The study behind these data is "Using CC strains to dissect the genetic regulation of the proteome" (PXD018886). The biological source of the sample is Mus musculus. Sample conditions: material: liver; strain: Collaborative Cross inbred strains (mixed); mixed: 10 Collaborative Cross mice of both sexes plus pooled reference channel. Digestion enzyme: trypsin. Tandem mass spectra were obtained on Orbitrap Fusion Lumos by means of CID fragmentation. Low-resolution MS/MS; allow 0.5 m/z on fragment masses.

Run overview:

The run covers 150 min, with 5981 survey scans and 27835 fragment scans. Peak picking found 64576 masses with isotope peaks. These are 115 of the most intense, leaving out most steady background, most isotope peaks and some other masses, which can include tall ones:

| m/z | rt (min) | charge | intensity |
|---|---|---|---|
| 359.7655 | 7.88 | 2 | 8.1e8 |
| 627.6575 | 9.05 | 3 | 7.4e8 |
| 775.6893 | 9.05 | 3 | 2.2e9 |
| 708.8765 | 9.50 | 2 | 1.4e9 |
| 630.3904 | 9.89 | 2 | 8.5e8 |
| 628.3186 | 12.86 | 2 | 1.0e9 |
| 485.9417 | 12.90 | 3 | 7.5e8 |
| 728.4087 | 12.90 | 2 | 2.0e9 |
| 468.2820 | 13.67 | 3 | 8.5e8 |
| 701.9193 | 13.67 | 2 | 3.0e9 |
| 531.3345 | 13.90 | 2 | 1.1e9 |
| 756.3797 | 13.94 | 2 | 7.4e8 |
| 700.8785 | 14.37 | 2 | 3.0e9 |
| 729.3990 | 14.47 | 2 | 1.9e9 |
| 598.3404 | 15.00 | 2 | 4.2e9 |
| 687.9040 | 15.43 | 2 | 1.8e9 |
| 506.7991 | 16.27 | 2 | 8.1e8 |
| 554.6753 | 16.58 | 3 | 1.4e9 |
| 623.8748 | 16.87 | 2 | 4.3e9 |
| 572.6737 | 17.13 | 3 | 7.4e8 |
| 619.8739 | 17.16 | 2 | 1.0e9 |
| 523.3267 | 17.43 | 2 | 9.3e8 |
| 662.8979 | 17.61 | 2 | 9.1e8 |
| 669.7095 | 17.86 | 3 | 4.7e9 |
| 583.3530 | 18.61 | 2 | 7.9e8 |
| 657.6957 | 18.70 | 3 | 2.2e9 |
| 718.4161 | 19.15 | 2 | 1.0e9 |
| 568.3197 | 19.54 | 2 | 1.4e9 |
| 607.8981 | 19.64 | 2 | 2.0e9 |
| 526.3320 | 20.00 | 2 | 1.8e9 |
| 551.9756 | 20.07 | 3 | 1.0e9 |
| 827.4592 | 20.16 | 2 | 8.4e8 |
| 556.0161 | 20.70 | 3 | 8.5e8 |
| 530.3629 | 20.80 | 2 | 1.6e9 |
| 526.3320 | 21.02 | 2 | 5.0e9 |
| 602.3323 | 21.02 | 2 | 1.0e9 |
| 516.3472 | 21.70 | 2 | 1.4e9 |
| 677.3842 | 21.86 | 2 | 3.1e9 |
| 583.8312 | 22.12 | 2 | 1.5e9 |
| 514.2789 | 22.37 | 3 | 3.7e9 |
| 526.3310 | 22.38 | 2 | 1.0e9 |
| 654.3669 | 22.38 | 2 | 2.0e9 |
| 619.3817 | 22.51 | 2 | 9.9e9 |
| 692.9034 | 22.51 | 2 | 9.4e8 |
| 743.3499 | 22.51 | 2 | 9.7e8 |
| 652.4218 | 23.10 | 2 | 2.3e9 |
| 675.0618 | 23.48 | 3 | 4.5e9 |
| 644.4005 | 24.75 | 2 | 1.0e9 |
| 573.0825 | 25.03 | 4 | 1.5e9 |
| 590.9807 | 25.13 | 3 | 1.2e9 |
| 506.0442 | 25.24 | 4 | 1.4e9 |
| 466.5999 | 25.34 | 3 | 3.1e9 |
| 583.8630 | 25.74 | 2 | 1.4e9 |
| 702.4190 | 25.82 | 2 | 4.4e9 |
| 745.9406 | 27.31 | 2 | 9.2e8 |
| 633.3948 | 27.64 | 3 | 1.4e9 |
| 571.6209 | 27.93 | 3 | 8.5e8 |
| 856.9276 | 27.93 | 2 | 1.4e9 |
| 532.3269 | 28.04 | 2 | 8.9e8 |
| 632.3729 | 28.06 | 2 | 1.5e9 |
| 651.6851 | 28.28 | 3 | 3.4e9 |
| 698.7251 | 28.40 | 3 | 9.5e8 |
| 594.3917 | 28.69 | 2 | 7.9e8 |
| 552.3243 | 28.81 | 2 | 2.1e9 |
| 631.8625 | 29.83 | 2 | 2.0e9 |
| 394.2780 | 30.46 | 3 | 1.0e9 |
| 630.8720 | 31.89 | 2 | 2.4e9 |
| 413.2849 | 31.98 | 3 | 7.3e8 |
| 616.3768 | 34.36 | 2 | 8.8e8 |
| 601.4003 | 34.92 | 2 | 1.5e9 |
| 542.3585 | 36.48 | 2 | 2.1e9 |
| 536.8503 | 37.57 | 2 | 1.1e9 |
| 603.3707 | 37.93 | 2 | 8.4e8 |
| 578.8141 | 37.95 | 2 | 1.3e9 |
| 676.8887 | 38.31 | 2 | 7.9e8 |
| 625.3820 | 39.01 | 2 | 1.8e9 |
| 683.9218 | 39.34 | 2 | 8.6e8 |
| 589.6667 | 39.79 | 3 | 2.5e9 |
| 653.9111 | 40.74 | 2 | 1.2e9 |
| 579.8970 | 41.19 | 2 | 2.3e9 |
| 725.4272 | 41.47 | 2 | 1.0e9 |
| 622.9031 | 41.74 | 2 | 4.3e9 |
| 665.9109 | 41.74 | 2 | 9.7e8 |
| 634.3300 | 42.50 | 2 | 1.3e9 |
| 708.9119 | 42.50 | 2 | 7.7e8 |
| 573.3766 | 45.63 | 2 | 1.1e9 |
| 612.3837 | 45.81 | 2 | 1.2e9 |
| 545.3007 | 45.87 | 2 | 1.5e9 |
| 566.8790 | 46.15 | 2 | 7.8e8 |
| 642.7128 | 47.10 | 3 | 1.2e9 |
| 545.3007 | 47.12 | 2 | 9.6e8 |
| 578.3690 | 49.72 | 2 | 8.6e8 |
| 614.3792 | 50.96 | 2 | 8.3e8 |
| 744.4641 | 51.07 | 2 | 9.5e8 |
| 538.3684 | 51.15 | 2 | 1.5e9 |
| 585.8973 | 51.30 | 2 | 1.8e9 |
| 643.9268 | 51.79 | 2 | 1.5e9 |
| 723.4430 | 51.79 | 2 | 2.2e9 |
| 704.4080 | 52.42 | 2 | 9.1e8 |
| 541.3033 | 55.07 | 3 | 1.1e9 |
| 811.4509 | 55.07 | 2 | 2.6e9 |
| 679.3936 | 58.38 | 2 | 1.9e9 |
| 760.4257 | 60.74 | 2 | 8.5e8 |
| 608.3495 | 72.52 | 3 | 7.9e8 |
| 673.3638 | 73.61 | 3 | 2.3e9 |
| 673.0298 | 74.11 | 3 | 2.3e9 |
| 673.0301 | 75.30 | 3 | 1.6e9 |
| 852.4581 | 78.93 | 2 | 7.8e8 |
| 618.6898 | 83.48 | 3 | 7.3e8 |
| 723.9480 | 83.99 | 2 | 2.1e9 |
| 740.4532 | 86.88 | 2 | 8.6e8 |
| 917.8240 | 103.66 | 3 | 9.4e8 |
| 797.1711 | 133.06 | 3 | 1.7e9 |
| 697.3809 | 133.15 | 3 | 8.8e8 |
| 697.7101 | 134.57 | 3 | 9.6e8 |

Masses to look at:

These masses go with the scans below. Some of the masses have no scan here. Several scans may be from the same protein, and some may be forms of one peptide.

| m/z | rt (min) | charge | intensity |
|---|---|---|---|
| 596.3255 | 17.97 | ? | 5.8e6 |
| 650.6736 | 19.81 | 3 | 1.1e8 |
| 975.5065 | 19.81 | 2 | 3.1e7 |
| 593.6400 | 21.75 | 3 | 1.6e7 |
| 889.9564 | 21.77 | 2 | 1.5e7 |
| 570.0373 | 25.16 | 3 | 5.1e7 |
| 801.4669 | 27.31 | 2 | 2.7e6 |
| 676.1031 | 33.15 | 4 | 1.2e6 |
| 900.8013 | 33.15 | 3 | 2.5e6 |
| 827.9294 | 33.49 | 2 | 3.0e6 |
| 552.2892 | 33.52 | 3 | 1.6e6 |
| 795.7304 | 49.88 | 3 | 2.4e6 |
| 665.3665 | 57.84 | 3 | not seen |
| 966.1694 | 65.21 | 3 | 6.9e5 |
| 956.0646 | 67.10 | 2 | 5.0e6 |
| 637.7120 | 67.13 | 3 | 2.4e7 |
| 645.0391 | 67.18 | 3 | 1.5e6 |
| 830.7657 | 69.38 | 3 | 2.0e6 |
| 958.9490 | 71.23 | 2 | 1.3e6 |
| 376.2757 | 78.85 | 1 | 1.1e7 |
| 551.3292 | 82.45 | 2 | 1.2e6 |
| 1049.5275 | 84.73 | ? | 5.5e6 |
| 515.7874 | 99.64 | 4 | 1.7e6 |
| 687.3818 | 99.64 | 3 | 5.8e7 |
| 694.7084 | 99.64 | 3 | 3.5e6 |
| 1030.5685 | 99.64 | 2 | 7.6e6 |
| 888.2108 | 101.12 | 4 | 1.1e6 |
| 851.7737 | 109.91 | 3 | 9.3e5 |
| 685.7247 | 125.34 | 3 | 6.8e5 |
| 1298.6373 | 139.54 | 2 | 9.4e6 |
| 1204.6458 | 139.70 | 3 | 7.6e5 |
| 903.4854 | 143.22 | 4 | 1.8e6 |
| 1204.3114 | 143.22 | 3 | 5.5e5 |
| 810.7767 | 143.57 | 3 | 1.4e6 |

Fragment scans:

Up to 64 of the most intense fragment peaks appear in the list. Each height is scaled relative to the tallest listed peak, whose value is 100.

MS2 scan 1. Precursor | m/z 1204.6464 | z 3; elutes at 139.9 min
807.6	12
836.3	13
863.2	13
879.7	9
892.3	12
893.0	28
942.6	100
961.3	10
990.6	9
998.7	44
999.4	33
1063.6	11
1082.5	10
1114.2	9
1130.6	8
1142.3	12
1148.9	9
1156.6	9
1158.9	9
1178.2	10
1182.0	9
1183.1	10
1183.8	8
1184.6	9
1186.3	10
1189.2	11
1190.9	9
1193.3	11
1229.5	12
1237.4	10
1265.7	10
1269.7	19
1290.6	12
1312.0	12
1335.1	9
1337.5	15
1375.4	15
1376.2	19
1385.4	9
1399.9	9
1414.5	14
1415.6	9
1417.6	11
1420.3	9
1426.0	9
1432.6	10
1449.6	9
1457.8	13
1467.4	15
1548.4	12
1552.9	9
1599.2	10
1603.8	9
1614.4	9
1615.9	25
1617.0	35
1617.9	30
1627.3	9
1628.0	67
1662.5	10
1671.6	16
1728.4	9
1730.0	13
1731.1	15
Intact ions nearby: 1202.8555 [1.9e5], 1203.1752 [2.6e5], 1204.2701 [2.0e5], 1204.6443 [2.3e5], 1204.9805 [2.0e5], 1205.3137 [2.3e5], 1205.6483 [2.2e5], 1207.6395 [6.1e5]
Proposed sequence: [TMT6plex]-VNLIGEHTDYNQGLVLPMALELVTVM[Oxidation]VGSPR picked at isotope +1 [less likely, 30%]; alternatively [TMT6plex]-VNLIGEHTDYN[Deamidated]QGLVLPMALELVTVM[Oxidation]VGSPR [less likely, 15%]; alternatively [TMT6plex]-VN[Deamidated]LIGEHTDYNQGLVLPMALELVTVM[Oxidation]VGSPR [less likely, 10%]; alternatively another sequence or form [about even, 45%]
Protein: Galactokinase (Galk1, Q9R0N0), if the peptide is right
Fragment matches (best match): 807.6 b12++ | 998.7 b16++ | 1063.6 y20++ | 1375.4 b23++ | 1426.0 b24++ | 1615.9 y15

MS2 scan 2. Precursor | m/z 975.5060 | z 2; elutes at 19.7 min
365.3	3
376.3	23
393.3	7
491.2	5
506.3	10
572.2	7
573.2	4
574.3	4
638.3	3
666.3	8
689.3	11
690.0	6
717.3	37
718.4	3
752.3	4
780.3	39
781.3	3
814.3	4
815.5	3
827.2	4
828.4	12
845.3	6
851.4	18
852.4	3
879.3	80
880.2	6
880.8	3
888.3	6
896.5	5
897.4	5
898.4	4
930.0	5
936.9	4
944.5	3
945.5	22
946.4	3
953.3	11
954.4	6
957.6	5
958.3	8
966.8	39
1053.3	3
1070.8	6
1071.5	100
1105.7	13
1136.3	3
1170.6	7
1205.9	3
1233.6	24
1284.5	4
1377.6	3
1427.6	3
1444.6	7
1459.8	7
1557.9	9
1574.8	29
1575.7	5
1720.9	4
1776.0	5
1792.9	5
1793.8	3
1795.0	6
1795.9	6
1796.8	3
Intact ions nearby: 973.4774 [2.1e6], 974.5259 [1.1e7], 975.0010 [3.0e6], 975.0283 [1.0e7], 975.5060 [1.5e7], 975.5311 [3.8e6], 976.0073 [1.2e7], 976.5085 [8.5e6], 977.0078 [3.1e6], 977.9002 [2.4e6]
Proposed sequence: [TMT6plex]-YLC[Carbamidomethyl]NVPEQPEDK[TMT6plex] [almost certain, 99%]
Protein: Long-chain fatty acid transport protein 5 (Slc27a5, Q4LDG0)
Fragment matches: 365.3 a1 | 376.3 y1 | 393.3 b1 | 491.2 y2 | 506.3 b2 | 638.3 a3 | 666.3 b3 | 717.3 y4 | 718.4 y4 M+1 | 752.3 a4 | 780.3 b4 | 781.3 b4 M+1 | 828.4 y5-NH3 | 845.3 y5 | 851.4 a5 | 879.3 b5 | 880.2 b5 M+1 | 957.6 y6-NH3 | 966.8 parent-H2O++ | 1071.5 y7 | 1105.7 b7 | 1170.6 y8 | 1233.6 b8 | 1284.5 y9 | 1427.6 y10-NH3 | 1444.6 y10 | 1459.8 b10 | 1557.9 y11 | 1574.8 b11 | 1575.7 b11 M+1

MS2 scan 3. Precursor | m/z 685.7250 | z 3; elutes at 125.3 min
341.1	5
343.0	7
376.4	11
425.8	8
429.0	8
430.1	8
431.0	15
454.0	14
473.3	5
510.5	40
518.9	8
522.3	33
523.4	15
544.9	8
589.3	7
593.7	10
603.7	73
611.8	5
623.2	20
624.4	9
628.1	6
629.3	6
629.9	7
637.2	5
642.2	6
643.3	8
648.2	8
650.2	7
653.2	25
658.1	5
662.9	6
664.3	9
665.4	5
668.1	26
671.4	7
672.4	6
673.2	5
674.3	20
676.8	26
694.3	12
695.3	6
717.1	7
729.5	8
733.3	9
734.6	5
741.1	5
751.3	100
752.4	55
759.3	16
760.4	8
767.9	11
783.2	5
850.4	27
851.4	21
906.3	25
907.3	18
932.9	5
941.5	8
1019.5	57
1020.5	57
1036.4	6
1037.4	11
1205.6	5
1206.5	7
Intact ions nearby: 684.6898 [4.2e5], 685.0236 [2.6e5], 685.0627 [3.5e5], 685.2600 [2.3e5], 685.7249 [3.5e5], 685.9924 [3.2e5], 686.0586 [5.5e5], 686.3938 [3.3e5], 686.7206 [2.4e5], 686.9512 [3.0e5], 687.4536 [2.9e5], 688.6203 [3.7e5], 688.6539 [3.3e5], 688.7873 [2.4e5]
Proposed sequence: [TMT6plex]-LTDSLFLWVGATPHLR [almost certain, 99%]
Protein: Proteasome assembly chaperone 4 (Psmg4, P0C7N9)
Fragment matches: 343.0 b1 | 376.4 y7++ | 425.8 y8++ | 518.9 y9++ | 522.3 y4 | 523.4 y4 M+1 | 603.7 b8++ | 623.2 y5 | 653.2 b9++ | 694.3 y6 | 695.3 y6 M+1 | 733.3 y7-H2O | 751.3 y7 | 752.4 y7 M+1 | 759.3 b5 | 760.4 b5 M+1 | 767.9 b12++ | 850.4 y8 | 906.3 b6 | 907.3 b6 M+1 | 941.5 b15++ | 1019.5 b7 | 1036.4 y9 | 1205.6 b8

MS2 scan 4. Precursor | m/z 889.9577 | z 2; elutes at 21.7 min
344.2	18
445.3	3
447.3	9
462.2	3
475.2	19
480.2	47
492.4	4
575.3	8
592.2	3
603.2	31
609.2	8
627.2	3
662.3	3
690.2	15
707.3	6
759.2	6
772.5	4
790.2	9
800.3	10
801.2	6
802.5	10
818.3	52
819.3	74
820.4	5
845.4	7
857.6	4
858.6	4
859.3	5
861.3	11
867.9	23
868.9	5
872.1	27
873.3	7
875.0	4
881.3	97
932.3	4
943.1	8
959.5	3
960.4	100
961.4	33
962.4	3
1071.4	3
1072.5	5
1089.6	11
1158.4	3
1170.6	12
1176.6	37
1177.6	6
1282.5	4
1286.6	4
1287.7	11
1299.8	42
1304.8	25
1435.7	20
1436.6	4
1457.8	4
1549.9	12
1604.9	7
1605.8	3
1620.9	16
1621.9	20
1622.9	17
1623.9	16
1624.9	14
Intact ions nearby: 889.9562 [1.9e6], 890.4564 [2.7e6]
Proposed sequence: [TMT6plex]-NMQSQAAPLEGTFR [almost certain, 99%]
Protein: Peroxisomal ATPase PEX1 (Pex1, Q5BL07)
Fragment matches: 344.2 b1 | 447.3 a2 | 462.2 y4-H2O | 475.2 b2 | 480.2 y4 | 575.3 a3 | 592.2 y5-NH3 | 603.2 b3 | 609.2 y5 | 662.3 a4 | 690.2 b4 | 800.3 b5-H2O | 802.5 y7-NH3 | 818.3 b5 | 819.3 y7 | 820.4 y7 M+1 | 861.3 a6 | 881.3 parent-H2O++ | 960.4 b7 | 1072.5 y10-NH3 | 1089.6 y10 | 1158.4 y11-H2O | 1170.6 b9 | 1176.6 y11 | 1177.6 y11 M+1 | 1282.5 b10-NH3 | 1286.6 y12-H2O | 1287.7 y12-NH3 | 1299.8 b10 | 1304.8 y12 | 1435.7 y13 | 1436.6 y13 M+1 | 1457.8 b12 | 1604.9 b13 | 1605.8 b13 M+1

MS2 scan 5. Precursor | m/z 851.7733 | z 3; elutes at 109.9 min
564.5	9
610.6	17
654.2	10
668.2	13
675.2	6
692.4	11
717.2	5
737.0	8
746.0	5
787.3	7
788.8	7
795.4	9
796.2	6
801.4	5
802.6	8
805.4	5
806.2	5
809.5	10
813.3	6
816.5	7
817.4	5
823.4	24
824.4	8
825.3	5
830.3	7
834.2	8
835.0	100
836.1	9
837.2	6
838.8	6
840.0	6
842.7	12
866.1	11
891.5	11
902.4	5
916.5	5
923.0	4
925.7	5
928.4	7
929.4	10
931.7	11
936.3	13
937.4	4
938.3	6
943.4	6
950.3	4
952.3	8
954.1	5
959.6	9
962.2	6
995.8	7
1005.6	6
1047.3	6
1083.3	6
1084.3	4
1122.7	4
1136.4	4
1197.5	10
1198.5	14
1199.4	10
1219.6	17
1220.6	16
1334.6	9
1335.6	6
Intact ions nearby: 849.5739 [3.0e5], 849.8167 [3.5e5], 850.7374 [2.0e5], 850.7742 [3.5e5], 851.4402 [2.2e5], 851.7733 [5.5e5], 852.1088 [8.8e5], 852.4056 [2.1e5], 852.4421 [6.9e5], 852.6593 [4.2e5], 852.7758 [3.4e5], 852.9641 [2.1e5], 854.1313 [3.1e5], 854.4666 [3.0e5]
Proposed sequence: [TMT6plex]-MTITEFMNHPWIMQSTK[TMT6plex] [almost certain, 99%]
Protein: MAP kinase-activated protein kinase 2 (Mapkapk2, P49138)
Fragment matches: 610.6 y8++ | 668.2 b9++ | 692.4 y4 | 801.4 y11++ | 809.5 b11++ | 823.4 y5 | 824.4 y5 M+1 | 866.1 b12++ or y12-H2O++ | 931.7 b13++ | 1122.7 y7 | 1197.5 b8 | 1219.6 y8 | 1220.6 y8 M+1 | 1334.6 b9 | 1335.6 b9 M+1

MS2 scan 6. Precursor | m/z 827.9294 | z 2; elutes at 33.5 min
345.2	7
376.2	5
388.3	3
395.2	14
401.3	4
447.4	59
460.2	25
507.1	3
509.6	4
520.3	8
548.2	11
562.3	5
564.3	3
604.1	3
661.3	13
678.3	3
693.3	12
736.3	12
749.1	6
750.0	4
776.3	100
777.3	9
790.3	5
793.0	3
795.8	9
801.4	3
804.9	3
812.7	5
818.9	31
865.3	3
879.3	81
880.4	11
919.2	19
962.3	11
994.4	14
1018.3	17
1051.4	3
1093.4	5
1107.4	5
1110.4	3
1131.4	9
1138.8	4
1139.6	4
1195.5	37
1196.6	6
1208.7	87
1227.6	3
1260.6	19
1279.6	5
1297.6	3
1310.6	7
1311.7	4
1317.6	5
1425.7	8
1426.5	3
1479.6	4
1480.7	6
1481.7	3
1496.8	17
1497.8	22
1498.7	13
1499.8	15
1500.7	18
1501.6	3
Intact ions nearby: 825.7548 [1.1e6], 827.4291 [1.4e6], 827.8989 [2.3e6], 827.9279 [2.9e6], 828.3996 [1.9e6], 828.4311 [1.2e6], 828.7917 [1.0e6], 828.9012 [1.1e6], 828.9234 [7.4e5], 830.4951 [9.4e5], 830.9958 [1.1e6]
Proposed sequence: [TMT6plex]-GGGFLDGEMDAK[TMT6plex] [almost certain, 99%]
Protein: CREB-regulated transcription coactivator 2 (Crtc2, Q3U182)
Fragment matches: 376.2 y1 | 401.3 b3 | 447.4 y2 | 520.3 a4 | 548.2 b4 | 562.3 y3 | 661.3 b5 | 693.3 y4 | 776.3 b6 | 777.3 b6 M+1 | 818.9 parent-H2O++ | 879.3 y6 | 880.4 y6 M+1 | 962.3 b8 | 994.4 y7 | 1093.4 b9 | 1107.4 y8 | 1279.6 b11

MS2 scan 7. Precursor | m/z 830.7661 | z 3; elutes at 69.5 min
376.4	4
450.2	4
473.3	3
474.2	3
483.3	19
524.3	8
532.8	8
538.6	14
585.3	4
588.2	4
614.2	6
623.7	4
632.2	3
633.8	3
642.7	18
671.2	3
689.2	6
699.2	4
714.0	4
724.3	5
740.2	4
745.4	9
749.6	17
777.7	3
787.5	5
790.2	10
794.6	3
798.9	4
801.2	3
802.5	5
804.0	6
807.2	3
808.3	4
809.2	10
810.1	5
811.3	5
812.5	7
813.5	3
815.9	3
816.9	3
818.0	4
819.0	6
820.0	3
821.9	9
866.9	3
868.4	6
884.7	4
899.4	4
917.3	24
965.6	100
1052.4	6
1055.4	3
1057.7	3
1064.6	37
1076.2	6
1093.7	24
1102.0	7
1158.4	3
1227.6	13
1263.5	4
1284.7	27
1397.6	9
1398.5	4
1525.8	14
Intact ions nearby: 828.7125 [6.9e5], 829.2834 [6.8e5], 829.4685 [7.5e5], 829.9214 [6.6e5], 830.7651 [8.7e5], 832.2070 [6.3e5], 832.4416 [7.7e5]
Proposed sequence: [TMT6plex]-DDQTLDFYGIQPGSTVHVLR [almost certain, 99%]
Protein: Ubiquitin-like protein 7 (Ubl7, Q91W67)
Fragment matches: 483.3 y9++ | 524.3 y4 | 532.8 b7++ | 538.6 y10-H2O++ | 588.2 b3 | 714.0 y13++ | 787.5 y14++ | 794.6 y7-NH3 | 802.5 b5 | 899.4 b6-H2O | 917.3 b6 | 965.6 y9 | 1064.6 b7 | 1093.7 y10 | 1102.0 b18++ | 1227.6 b8 | 1284.7 b9 | 1397.6 b10 | 1398.5 b10 M+1 | 1525.8 b11

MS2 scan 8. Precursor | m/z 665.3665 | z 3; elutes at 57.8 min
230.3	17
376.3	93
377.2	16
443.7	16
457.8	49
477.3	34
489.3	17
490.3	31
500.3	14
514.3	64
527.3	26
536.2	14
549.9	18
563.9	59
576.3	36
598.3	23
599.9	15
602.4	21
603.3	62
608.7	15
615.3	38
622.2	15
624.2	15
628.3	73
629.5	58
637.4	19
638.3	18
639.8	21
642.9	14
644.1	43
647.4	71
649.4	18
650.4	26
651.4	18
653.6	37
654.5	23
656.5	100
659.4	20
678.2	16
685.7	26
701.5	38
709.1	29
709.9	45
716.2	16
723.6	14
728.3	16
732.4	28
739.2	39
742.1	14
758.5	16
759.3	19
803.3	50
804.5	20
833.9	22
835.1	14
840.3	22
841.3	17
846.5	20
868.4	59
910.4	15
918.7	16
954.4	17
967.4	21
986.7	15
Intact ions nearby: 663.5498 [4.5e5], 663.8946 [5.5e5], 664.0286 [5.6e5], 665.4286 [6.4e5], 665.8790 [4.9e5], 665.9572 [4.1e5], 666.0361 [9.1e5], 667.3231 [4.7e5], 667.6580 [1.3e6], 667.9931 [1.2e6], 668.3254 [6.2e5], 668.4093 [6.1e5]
Proposed sequence: [TMT6plex]-RATLNELVEYVSTNR [almost certain, 99%]
Protein: Serine/threonine-protein phosphatase 2A 56 kDa regulatory subunit alpha isoform (Ppp2r5a, Q6PD03)
Fragment matches: 457.8 b6++ | 477.3 y4 | 514.3 b7++ | 563.9 b8++ | 576.3 y5 | 628.3 b9++ | 659.4 parent-H2O+++ | 709.9 b10++ | 739.2 y6 | 803.3 b12++ | 868.4 y7 | 910.4 b14++ | 967.4 y8

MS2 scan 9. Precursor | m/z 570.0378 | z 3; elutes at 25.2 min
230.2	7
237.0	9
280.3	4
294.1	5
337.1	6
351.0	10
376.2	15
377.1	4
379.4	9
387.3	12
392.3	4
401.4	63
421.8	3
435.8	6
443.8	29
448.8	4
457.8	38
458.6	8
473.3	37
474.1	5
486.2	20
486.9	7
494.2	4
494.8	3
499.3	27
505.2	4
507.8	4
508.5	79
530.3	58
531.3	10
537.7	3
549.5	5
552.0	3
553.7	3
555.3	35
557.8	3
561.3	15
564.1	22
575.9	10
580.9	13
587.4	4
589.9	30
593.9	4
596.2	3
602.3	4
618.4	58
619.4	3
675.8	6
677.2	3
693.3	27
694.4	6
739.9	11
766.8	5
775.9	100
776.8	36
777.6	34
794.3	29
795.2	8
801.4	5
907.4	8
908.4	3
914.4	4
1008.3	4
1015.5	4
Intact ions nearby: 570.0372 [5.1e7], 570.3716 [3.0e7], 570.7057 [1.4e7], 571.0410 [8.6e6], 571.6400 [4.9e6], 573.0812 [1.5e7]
Proposed sequence: [TMT6plex]-TLK[TMT6plex]LYSAPK[TMT6plex] [less likely, 30%]; alternatively another sequence or form [more likely than not, 70%]
Protein: Ubiquitin carboxyl-terminal hydrolase 17-like protein B (Usp17lb, E9Q9U0), if the peptide is right
Fragment matches: 237.0 y2++ | 376.2 y1 | 377.1 y1 M+1 | 401.4 b3++ | 457.8 b4++ | 473.3 y2 | 474.1 y2 M+1 | 530.3 b5-H2O++ | 564.1 parent-H2O+++ | 618.4 b7++ | 794.3 y5 | 795.2 y5 M+1 | 801.4 b3 | 907.4 y6 | 908.4 y6 M+1 | 914.4 b4

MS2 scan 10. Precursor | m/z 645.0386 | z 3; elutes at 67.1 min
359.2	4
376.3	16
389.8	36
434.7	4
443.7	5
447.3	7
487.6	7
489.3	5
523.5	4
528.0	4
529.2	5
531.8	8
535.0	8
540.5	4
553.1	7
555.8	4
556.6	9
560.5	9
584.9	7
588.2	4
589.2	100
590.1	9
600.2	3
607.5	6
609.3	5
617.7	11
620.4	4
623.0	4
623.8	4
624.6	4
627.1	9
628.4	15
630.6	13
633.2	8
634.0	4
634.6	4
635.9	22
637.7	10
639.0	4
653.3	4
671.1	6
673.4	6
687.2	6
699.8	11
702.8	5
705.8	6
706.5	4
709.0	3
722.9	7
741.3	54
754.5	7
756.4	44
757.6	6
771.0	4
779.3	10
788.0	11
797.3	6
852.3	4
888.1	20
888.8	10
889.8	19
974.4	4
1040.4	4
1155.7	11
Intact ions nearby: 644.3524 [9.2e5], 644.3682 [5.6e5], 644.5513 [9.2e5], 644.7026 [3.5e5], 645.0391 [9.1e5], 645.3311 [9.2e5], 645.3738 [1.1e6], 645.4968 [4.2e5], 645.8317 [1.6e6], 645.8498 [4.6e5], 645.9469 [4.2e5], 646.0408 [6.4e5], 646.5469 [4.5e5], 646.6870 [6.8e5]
Proposed sequence: [TMT6plex]-EGLVPVSEDPVAIK[TMT6plex] and a sodium ion in place of a proton (+21.982 Da), position not fixed by the fragments [highly likely, 90%]
Protein: Ubiquitin carboxyl-terminal hydrolase 10 (Usp10, P52479)
Fragment matches: 359.2 b1 | 376.3 y1 | 489.3 y2 | 529.2 b3 | 560.5 y3 | 589.2 b9++ | 628.4 b4 | 637.7 b10++ | 756.4 y5 | 757.6 y5 M+1 | 779.3 b13++ or y13-H2O++ | 788.0 y13++

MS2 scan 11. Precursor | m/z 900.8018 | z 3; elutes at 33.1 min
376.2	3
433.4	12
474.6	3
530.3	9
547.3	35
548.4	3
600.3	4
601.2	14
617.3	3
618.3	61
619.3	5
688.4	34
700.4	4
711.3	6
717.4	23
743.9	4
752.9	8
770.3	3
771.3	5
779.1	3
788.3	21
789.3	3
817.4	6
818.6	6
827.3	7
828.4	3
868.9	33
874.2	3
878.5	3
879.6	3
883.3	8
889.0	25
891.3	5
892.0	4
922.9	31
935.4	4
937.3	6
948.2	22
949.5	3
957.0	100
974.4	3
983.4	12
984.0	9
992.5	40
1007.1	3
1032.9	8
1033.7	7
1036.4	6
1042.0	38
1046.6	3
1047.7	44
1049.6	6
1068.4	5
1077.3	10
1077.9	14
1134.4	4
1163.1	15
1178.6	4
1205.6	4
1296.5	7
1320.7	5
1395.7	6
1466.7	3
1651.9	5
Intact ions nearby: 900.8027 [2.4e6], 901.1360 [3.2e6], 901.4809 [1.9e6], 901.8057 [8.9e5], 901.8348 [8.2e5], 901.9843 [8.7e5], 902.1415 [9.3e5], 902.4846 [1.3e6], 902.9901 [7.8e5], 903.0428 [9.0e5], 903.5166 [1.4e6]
Proposed sequence: [TMT6plex]-TAGTQPYVGTDTTENFAVANGK[TMT6plex] [almost certain, 99%]
Protein: Ubiquitin carboxyl-terminal hydrolase 10 (Usp10, P52479)
Fragment matches: 376.2 y1 | 433.4 y2 | 530.3 y3-NH3 | 547.3 y3 | 548.4 y3 M+1 | 600.3 y4-H2O | 601.2 y4-NH3 | 618.3 y4 | 619.3 y4 M+1 | 688.4 b5 | 700.4 y5-NH3 | 711.3 b12++ | 717.4 y5 | 752.9 b13-H2O++ | 771.3 y6-NH3 | 788.3 y6 | 789.3 y6 M+1 | 817.4 b14-H2O++ | 827.3 y14++ | 883.3 b15++ | 935.4 y7 | 948.2 b16-H2O++ or b7 | 957.0 b16++ | 983.4 b17-H2O++ | 992.5 b17++ | 1007.1 y17++ | 1032.9 b18-H2O++ | 1042.0 b18++ | 1047.7 b8 | 1049.6 y8 | 1077.9 b19++ | 1134.4 b20++ | 1163.1 b21++ | 1178.6 y9 | 1205.6 b10 | 1320.7 b11 | 1651.9 b14

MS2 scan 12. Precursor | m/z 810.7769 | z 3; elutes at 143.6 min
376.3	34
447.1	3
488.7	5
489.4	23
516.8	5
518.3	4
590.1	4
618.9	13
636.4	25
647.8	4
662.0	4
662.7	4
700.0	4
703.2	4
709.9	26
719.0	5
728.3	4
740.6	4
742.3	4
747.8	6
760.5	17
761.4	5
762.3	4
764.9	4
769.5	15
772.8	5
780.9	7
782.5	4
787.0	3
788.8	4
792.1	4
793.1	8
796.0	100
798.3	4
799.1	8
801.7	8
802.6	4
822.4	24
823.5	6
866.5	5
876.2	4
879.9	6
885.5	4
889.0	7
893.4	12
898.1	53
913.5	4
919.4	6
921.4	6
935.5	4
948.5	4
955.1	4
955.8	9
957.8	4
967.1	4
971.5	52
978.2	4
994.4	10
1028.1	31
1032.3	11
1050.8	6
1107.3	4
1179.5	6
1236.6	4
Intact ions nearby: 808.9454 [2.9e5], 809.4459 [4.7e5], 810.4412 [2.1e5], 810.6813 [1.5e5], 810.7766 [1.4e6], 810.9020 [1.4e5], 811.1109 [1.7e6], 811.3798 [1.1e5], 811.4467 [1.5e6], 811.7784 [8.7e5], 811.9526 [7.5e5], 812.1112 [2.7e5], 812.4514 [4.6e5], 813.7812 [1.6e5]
Proposed sequence: [TMT6plex]-EANDM[Oxidation]LIFGSLTAWFLK[TMT6plex] [almost certain, 99%]
Protein: Glycogen [starch] synthase, liver (Gys2, Q8VCB3)
Fragment matches: 376.3 y1 | 489.4 y2 | 618.9 b9++ | 636.4 y3 | 700.0 y10++ | 709.9 b11-H2O++ | 760.5 b12-H2O++ | 769.5 b12++ | 796.0 b13-H2O++ | 822.4 y4 | 823.5 y4 M+1 | 893.4 y5 | 898.1 b14++ | 919.4 b6 | 971.5 b15++ | 994.4 y6 | 1028.1 b16++ | 1032.3 b7 | 1179.5 b8 | 1236.6 b9

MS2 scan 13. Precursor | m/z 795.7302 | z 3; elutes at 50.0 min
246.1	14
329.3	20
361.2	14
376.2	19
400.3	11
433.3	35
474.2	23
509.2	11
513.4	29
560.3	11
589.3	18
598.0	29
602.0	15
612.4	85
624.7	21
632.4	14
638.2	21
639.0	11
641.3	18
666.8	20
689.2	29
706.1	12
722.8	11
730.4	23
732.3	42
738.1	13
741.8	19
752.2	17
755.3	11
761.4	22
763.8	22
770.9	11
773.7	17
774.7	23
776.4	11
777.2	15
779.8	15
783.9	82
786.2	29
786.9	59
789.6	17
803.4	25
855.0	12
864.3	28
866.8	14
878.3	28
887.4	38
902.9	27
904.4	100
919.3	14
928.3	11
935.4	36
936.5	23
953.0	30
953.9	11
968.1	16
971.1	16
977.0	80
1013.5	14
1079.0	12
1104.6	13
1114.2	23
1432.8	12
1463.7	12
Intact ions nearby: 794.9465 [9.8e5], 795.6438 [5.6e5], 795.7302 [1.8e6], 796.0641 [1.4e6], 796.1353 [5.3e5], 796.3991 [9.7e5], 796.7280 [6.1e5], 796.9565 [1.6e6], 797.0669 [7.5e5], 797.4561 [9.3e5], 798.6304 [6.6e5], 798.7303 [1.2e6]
Proposed sequence: [TMT6plex]-VALVC[Trioxidation]TGSEGSSITNSQLDAR [highly likely, 90%]
Protein: Long-chain fatty acid transport protein 5 (Slc27a5, Q4LDG0)
Fragment matches: 246.1 y2 | 329.3 b1 | 361.2 y3 | 400.3 b2 | 474.2 y4 | 509.2 y9++ | 513.4 b3 | 598.0 b10++ | 602.0 y5 | 612.4 b4 | 624.7 y12++ | 632.4 b11-H2O++ | 641.3 b11++ | 689.2 y6 | 741.8 b13++ | 761.4 y15++ | 803.4 y7 | 864.3 b6 | 887.4 y17++ | 904.4 y8 | 1013.5 b18++ | 1104.6 y10 | 1463.7 b13-H2O

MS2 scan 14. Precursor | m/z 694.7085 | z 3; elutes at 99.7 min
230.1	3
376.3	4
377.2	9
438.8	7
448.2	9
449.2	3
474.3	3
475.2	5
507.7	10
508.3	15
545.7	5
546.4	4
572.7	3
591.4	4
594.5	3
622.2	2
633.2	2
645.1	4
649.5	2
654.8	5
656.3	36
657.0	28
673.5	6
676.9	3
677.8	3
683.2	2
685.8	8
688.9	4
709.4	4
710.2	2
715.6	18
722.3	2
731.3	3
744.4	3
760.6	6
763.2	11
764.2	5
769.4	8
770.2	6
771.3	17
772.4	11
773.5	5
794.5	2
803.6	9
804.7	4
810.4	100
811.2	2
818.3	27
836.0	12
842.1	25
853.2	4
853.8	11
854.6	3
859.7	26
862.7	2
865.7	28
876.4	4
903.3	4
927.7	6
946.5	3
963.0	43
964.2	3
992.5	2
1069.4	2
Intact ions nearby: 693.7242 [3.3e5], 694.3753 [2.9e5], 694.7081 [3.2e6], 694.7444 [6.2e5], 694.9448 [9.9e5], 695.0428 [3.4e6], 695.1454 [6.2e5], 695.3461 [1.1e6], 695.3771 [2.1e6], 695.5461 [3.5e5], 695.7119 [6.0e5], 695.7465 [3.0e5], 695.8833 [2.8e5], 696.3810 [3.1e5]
Proposed sequence: [TMT6plex]-FAPPEPAEPWSFVK[TMT6plex] plus a sodium ion in place of a proton (+21.982 Da), site not determined [highly likely, 90%]
Protein: Liver carboxylesterase 1 (Ces1, Q8VCC2)
Fragment matches: 376.3 y1 | 377.2 b1 | 448.2 b2 | 449.2 b2 M+1 | 475.2 y2 | 622.2 y3 | 656.3 y9++ | 709.4 y4 | 769.4 y11++ | 771.3 b5 | 772.4 b5 M+1 | 818.3 y12++ | 853.8 b13++ or y13++ | 992.5 y6

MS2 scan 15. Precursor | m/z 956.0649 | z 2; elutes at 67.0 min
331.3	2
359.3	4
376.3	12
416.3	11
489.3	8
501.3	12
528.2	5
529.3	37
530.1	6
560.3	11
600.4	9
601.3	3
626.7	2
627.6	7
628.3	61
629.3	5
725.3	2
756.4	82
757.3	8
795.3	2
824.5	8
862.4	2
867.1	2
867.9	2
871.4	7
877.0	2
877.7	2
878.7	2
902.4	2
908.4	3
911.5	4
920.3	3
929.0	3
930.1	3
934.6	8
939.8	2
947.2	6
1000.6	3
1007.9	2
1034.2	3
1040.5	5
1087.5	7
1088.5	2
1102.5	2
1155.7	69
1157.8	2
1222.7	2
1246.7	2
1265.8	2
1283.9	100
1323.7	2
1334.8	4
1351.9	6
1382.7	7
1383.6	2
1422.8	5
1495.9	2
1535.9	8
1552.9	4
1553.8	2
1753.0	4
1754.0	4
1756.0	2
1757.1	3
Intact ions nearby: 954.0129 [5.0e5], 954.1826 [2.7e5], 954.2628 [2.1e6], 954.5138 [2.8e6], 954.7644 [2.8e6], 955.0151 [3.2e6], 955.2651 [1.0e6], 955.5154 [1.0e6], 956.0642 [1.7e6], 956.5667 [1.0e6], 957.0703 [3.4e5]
Relative to scan 10, the neutral mass is about 21.98 Da lighter. Shared peaks include scan 10's b3, b4, y1, y2, y3 and y5.
Proposed sequence: [TMT6plex]-EGLVPVSEDPVAIK[TMT6plex] [almost certain, 99%]
Protein: Ubiquitin carboxyl-terminal hydrolase 10 (Usp10, P52479)
Fragment matches: 376.3 y1 | 416.3 b2 | 489.3 y2 | 501.3 a3 | 529.3 b3 | 560.3 y3 | 600.4 a4 | 628.3 b4 | 629.3 b4 M+1 | 756.4 y5 | 757.3 y5 M+1 | 824.5 b6 | 871.4 y6 | 911.5 b7 | 947.2 parent-H2O++ | 1000.6 y7 | 1040.5 b8 | 1087.5 y8 | 1088.5 y8 M+1 | 1155.7 b9 | 1265.8 y10-H2O | 1283.9 y10 | 1351.9 b11 | 1382.7 y11 | 1383.6 y11 M+1 | 1422.8 b12 | 1495.9 y12 | 1552.9 y13 | 1553.8 y13 M+1

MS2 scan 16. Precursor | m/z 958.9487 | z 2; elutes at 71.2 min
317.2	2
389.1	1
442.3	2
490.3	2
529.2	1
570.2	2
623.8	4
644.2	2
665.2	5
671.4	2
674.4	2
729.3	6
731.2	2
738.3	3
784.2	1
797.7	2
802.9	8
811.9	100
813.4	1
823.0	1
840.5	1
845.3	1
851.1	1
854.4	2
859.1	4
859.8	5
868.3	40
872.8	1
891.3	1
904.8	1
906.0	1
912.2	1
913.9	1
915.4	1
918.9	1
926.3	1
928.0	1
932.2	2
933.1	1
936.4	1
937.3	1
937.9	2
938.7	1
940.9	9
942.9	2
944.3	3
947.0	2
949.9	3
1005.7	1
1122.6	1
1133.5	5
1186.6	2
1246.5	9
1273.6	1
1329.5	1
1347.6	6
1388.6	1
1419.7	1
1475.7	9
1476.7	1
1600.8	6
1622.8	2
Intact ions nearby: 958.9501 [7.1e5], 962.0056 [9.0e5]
Proposed sequence: [TMT6plex]-SPDDSC[Carbamidomethyl]NQLTQFLY [almost certain, 99%]
Protein: Glycogen [starch] synthase, liver (Gys2, Q8VCB3)
Fragment matches: 317.2 b1 | 442.3 y3 | 671.4 y5 | 949.9 parent-H2O++ | 1133.5 b8 | 1246.5 b9 | 1347.6 b10 | 1475.7 b11 | 1476.7 b11 M+1 | 1600.8 y13 | 1622.8 b12

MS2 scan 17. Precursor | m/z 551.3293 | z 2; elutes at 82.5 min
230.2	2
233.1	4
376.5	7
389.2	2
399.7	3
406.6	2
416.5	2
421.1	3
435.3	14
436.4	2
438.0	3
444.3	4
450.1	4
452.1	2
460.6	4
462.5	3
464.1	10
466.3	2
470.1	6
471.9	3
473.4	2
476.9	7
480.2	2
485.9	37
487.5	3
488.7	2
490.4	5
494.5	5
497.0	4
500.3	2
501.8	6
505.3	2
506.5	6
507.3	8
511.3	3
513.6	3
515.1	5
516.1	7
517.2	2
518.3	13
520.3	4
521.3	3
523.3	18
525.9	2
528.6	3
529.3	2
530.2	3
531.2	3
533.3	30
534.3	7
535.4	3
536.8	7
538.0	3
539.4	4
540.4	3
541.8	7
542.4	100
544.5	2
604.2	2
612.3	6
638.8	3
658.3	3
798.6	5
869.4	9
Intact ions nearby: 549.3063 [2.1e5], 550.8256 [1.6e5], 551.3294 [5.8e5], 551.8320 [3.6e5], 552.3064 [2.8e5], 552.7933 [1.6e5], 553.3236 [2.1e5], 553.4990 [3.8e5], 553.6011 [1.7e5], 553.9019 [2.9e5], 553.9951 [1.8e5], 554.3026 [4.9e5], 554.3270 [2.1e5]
Proposed sequence: [TMT6plex]-TIPAWATL [highly likely, 95%]
Protein: Heterochromatin protein 1-binding protein 3 (Hp1bp3, Q3TEA8)
Fragment matches: 233.1 y2 | 444.3 b2 | 490.4 y4 | 523.3 b3-H2O | 542.4 parent-H2O++ | 798.6 b5 | 869.4 b6

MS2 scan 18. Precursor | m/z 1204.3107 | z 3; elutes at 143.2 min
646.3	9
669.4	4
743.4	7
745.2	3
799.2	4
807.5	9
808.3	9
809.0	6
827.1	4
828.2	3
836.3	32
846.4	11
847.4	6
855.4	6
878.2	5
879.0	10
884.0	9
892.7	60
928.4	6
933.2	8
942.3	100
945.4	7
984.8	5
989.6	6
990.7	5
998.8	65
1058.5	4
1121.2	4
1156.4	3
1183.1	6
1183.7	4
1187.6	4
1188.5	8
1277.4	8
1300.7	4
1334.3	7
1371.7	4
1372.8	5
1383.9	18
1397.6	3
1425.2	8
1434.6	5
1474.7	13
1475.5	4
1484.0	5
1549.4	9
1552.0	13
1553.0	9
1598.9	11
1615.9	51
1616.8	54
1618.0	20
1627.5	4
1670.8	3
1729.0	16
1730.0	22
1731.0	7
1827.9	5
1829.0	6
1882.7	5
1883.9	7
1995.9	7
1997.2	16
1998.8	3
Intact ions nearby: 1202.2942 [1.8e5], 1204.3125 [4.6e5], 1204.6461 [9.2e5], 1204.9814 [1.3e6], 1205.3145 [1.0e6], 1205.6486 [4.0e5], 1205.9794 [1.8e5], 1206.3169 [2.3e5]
Proposed sequence: [TMT6plex]-VNLIGEHTDYNQGLVLPM[Oxidation]ALELVTVMVGSPR [almost certain, 99%]
Protein: Galactokinase (Galk1, Q9R0N0)
Fragment matches: 646.3 y6 | 669.4 b4 | 743.4 b11++ | 807.5 b12++ | 808.3 y15++ | 836.3 b13++ | 846.4 y8 | 847.4 y8 M+1 | 855.4 b6 | 892.7 b14++ | 928.4 y9-NH3 | 933.2 b15-H2O++ | 942.3 b15++ | 945.4 y9 | 989.6 b16-H2O++ | 998.8 b16++ | 1058.5 y10 | 1156.4 b19++ | 1187.6 y11 | 1277.4 b21++ | 1300.7 y12 | 1474.7 b25-H2O++ or b25-NH3++ | 1615.9 y15 | 1616.8 y15 M+1 | 1670.8 b13 | 1729.0 y16 | 1827.9 y17 | 1829.0 y17 M+1

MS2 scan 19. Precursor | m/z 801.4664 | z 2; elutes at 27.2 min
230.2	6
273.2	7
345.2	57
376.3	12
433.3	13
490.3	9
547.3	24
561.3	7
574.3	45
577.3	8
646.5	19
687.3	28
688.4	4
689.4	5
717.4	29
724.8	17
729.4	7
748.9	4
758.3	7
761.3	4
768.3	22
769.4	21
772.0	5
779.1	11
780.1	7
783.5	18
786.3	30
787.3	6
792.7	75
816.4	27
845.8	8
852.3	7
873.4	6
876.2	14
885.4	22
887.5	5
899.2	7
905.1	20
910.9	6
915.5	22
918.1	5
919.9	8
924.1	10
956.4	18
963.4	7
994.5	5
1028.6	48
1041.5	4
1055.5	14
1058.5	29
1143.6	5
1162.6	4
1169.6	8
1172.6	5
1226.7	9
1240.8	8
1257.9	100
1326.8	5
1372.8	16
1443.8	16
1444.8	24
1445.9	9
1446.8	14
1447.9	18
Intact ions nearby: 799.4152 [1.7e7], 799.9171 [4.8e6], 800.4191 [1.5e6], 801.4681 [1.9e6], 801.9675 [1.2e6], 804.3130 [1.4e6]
Proposed sequence: [TMT6plex]-N[Deamidated]NDLVVAVNGK[TMT6plex] [highly likely, 95%]
Protein: Na(+)/H(+) exchange regulatory cofactor NHE-RF3 (Pdzk1, Q9JIL4)
Fragment matches: 345.2 b1 | 376.3 y1 | 433.3 y2 | 547.3 y3 | 574.3 b3 | 646.5 y4 | 687.3 b4 | 688.4 b4 M+1 | 717.4 y5 | 768.3 b5-H2O | 786.3 b5 | 787.3 b5 M+1 | 792.7 parent-H2O++ | 816.4 y6 | 885.4 b6 | 915.5 y7 | 956.4 b7 | 1028.6 y8 | 1055.5 b8 | 1143.6 y9 | 1169.6 b9 | 1226.7 b10 | 1240.8 y10-NH3 | 1257.9 y10

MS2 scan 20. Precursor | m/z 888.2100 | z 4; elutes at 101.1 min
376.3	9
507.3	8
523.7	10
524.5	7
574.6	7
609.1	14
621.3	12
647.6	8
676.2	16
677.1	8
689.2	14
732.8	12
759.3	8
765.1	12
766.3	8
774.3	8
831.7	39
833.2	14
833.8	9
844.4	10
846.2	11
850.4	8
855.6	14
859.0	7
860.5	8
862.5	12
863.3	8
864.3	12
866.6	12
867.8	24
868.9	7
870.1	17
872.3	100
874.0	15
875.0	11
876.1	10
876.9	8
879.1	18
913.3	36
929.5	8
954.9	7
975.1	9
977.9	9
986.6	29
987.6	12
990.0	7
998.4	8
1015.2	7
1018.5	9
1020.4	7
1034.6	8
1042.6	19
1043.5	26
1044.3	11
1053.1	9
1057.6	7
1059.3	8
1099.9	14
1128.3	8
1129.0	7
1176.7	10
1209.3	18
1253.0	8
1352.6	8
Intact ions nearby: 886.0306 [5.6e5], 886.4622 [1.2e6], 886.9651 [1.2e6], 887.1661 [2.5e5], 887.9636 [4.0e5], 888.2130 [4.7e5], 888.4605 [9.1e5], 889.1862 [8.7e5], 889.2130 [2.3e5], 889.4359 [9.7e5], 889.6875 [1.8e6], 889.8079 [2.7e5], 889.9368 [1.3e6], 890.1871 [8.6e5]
Proposed sequence: [TMT6plex]-AK[TMT6plex]TTADEWGENYFLIGPYFEHNMK[TMT6plex] picked at isotope +1 [highly likely, 95%]
Protein: Glycogen [starch] synthase, liver (Gys2, Q8VCB3)
Fragment matches: 376.3 y1 | 507.3 y2 | 621.3 y3 | 759.3 b3 | 774.3 b10++ | 831.7 b11++ | 860.5 b4 | 913.3 b12++ | 986.6 b13++ | 1034.6 y6 | 1043.5 b14++ | 1099.9 b15++ | 1128.3 b16++ | 1176.7 b17++

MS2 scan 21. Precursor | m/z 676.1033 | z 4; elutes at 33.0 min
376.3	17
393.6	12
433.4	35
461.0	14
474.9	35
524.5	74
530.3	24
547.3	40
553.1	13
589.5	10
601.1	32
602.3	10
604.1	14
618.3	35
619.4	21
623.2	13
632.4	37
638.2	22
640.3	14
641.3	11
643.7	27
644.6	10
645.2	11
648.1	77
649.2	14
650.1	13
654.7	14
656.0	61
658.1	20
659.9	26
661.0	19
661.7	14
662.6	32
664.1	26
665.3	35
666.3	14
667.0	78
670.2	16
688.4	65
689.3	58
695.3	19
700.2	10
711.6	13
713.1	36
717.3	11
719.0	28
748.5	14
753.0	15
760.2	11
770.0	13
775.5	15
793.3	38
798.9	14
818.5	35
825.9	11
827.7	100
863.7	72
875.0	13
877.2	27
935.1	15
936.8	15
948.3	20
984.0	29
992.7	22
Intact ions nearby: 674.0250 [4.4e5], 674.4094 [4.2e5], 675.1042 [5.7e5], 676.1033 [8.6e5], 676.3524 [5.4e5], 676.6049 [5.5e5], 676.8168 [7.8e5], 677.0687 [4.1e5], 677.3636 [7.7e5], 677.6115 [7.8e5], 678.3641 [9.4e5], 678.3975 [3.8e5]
Proposed sequence: [TMT6plex]-TAGTQPYVGTDTTENFAVANGK[TMT6plex] picked at isotope +1 [almost certain, 99%]
Protein: Ubiquitin carboxyl-terminal hydrolase 10 (Usp10, P52479)
Fragment matches: 376.3 y1 | 433.4 y2 | 530.3 y3-NH3 | 547.3 y3 | 618.3 y4 | 688.4 b5 | 711.6 b12++ | 717.3 y5 | 748.5 y12++ | 798.9 y13++ | 827.7 y14++ | 877.2 y15++ | 992.7 b17++

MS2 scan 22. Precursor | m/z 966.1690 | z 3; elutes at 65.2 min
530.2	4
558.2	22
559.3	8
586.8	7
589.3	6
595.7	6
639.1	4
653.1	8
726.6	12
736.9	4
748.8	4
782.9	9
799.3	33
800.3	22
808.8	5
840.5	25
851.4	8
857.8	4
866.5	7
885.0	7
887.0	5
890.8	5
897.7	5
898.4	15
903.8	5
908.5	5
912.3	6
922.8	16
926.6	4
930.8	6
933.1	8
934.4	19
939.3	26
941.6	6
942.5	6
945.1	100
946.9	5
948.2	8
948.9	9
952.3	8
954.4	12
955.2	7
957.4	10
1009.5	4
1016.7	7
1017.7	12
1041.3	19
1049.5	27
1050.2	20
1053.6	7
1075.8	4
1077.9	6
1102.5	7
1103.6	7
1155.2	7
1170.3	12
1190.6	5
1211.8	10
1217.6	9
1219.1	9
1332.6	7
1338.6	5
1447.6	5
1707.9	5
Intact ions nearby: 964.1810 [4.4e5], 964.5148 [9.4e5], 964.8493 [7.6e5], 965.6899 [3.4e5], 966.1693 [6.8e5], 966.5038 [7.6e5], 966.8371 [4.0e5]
Proposed sequence: [TMT6plex]-QSLPPVTTHNM[Oxidation]IDDSTDPILSTIR [almost certain, 99%]
Protein: Glycogen [starch] synthase, liver (Gys2, Q8VCB3)
Fragment matches: 530.2 a3 | 558.2 b3 | 559.3 b3 M+1 | 589.3 y5 | 726.6 b11++ | 782.9 b12++ | 799.3 y7 | 800.3 y7 M+1 | 840.5 b13++ | 851.4 b6 | 898.4 b14++ | 922.8 y16++ | 934.4 b7-H2O | 941.6 b15++ | 952.3 b7 | 1049.5 b17++ | 1053.6 b8 | 1102.5 y10 | 1170.3 y21++ | 1190.6 b9 | 1217.6 y11 | 1332.6 y12

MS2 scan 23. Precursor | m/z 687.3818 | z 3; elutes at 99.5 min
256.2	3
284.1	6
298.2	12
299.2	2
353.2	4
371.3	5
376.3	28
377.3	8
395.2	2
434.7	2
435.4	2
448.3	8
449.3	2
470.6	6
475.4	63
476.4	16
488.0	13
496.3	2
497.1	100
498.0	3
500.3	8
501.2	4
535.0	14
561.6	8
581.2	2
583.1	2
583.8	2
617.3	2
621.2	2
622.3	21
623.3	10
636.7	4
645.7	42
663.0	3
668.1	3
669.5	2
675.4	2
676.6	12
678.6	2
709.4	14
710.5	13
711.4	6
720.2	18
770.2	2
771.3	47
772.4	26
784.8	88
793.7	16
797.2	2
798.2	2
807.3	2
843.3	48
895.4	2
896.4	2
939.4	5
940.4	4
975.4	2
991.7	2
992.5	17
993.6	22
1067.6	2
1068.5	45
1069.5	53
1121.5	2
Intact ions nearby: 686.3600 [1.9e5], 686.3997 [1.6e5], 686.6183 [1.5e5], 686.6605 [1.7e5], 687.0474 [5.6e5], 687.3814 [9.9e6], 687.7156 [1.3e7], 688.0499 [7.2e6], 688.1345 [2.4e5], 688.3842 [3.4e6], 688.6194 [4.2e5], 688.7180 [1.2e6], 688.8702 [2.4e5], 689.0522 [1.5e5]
Compared with scan 14, this peptide measures about 21.98 Da lighter. The peaks in common include scan 14's b5, y1, y2, y3, y4 and y6. Shifted by that mass, divided by the ion's charge: scan 14's y9++ to 645.7.
Proposed sequence: [TMT6plex]-FAPPEPAEPWSFVK[TMT6plex] [almost certain, 99%]
Protein: Liver carboxylesterase 1 (Ces1, Q8VCC2)
Fragment matches: 376.3 y1 | 475.4 y2 | 476.4 y2 M+1 | 535.0 b8++ | 561.6 y7++ | 622.3 y3 | 623.3 y3 M+1 | 645.7 y9++ | 676.6 b10++ | 709.4 y4 | 720.2 b11++ | 771.3 b5 | 772.4 b5 M+1 | 793.7 b12++ | 843.3 b13++ | 895.4 y5 | 939.4 b7 | 992.5 y6 | 1068.5 b8 | 1121.5 y7

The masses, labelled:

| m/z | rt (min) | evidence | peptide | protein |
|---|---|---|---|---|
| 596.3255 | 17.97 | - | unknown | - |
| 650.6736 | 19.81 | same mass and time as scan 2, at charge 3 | [TMT6plex]-YLC[Carbamidomethyl]NVPEQPEDK[TMT6plex] | Slc27a5 |
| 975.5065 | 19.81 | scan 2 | [TMT6plex]-YLC[Carbamidomethyl]NVPEQPEDK[TMT6plex] | Slc27a5 |
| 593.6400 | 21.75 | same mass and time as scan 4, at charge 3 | [TMT6plex]-NMQSQAAPLEGTFR | Pex1 |
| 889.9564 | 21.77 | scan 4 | [TMT6plex]-NMQSQAAPLEGTFR | Pex1 |
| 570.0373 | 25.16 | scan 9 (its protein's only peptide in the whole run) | [TMT6plex]-TLK[TMT6plex]LYSAPK[TMT6plex] (only a guess) | Usp17lb, if the peptide is right (rests on one peptide) |
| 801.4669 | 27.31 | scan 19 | [TMT6plex]-N[Deamidated]NDLVVAVNGK[TMT6plex] | Pdzk1 |
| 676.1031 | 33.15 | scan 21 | [TMT6plex]-TAGTQPYVGTDTTENFAVANGK[TMT6plex] picked at isotope +1 | Usp10 |
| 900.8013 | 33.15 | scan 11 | [TMT6plex]-TAGTQPYVGTDTTENFAVANGK[TMT6plex] | Usp10 |
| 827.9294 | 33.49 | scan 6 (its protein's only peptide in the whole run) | [TMT6plex]-GGGFLDGEMDAK[TMT6plex] | Crtc2 (rests on one peptide) |
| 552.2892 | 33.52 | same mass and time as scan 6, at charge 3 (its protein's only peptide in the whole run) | [TMT6plex]-GGGFLDGEMDAK[TMT6plex] | Crtc2 (rests on one peptide) |
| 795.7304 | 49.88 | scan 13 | [TMT6plex]-VALVC[Trioxidation]TGSEGSSITNSQLDAR | Slc27a5 |
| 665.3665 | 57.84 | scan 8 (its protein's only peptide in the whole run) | [TMT6plex]-RATLNELVEYVSTNR | Ppp2r5a (rests on one peptide) |
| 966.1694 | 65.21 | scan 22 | [TMT6plex]-QSLPPVTTHNM[Oxidation]IDDSTDPILSTIR | Gys2 |
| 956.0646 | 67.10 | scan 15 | [TMT6plex]-EGLVPVSEDPVAIK[TMT6plex] | Usp10 |
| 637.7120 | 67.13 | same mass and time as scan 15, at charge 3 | [TMT6plex]-EGLVPVSEDPVAIK[TMT6plex] | Usp10 |
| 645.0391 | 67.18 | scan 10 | [TMT6plex]-EGLVPVSEDPVAIK[TMT6plex], carrying a sodium ion in place of a proton (+21.982 Da) at an undetermined site | Usp10 |
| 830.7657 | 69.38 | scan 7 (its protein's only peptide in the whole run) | [TMT6plex]-DDQTLDFYGIQPGSTVHVLR | Ubl7 (rests on one peptide) |
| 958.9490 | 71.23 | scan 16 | [TMT6plex]-SPDDSC[Carbamidomethyl]NQLTQFLY | Gys2 |
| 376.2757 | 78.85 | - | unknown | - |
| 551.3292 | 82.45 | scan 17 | [TMT6plex]-TIPAWATL | Hp1bp3 |
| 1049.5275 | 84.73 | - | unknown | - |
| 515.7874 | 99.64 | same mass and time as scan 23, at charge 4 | [TMT6plex]-FAPPEPAEPWSFVK[TMT6plex] | Ces1 |
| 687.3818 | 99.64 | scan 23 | [TMT6plex]-FAPPEPAEPWSFVK[TMT6plex] | Ces1 |
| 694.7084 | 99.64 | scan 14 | [TMT6plex]-FAPPEPAEPWSFVK[TMT6plex] with a sodium ion in place of a proton (+21.982 Da); the site is not settled | Ces1 |
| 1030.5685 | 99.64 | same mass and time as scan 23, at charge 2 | [TMT6plex]-FAPPEPAEPWSFVK[TMT6plex] | Ces1 |
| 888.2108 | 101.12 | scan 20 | [TMT6plex]-AK[TMT6plex]TTADEWGENYFLIGPYFEHNMK[TMT6plex] picked at isotope +1 | Gys2 |
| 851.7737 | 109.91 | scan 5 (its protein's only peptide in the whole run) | [TMT6plex]-MTITEFMNHPWIMQSTK[TMT6plex] | Mapkapk2 (rests on one peptide) |
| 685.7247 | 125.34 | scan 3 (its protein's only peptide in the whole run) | [TMT6plex]-LTDSLFLWVGATPHLR | Psmg4 (rests on one peptide) |
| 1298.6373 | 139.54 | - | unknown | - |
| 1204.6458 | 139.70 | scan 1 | [TMT6plex]-VNLIGEHTDYNQGLVLPMALELVTVM[Oxidation]VGSPR picked at isotope +1 (only a guess) | Galk1, if the peptide is right |
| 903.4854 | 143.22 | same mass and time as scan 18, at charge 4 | [TMT6plex]-VNLIGEHTDYNQGLVLPM[Oxidation]ALELVTVMVGSPR | Galk1 |
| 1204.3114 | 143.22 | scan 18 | [TMT6plex]-VNLIGEHTDYNQGLVLPM[Oxidation]ALELVTVMVGSPR | Galk1 |
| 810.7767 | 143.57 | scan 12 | [TMT6plex]-EANDM[Oxidation]LIFGSLTAWFLK[TMT6plex] | Gys2 |

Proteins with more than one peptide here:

- Scans 2 and 13: 2 peptides of Long-chain fatty acid transport protein 5 (Slc27a5, Q4LDG0). These scans cover residues 130-150 and 387-398 of its 689 residues.
- Scans 10, 11, 15 and 21: 2 peptides of Ubiquitin carboxyl-terminal hydrolase 10 (Usp10, P52479). These scans cover residues 260-281 and 376-389 of its 792 residues.
- Scans 12, 16, 20 and 22: 4 peptides of Glycogen [starch] synthase, liver (Gys2, Q8VCB3). These scans cover residues 52-75, 148-164, 438-461 and 559-572 of its 704 residues.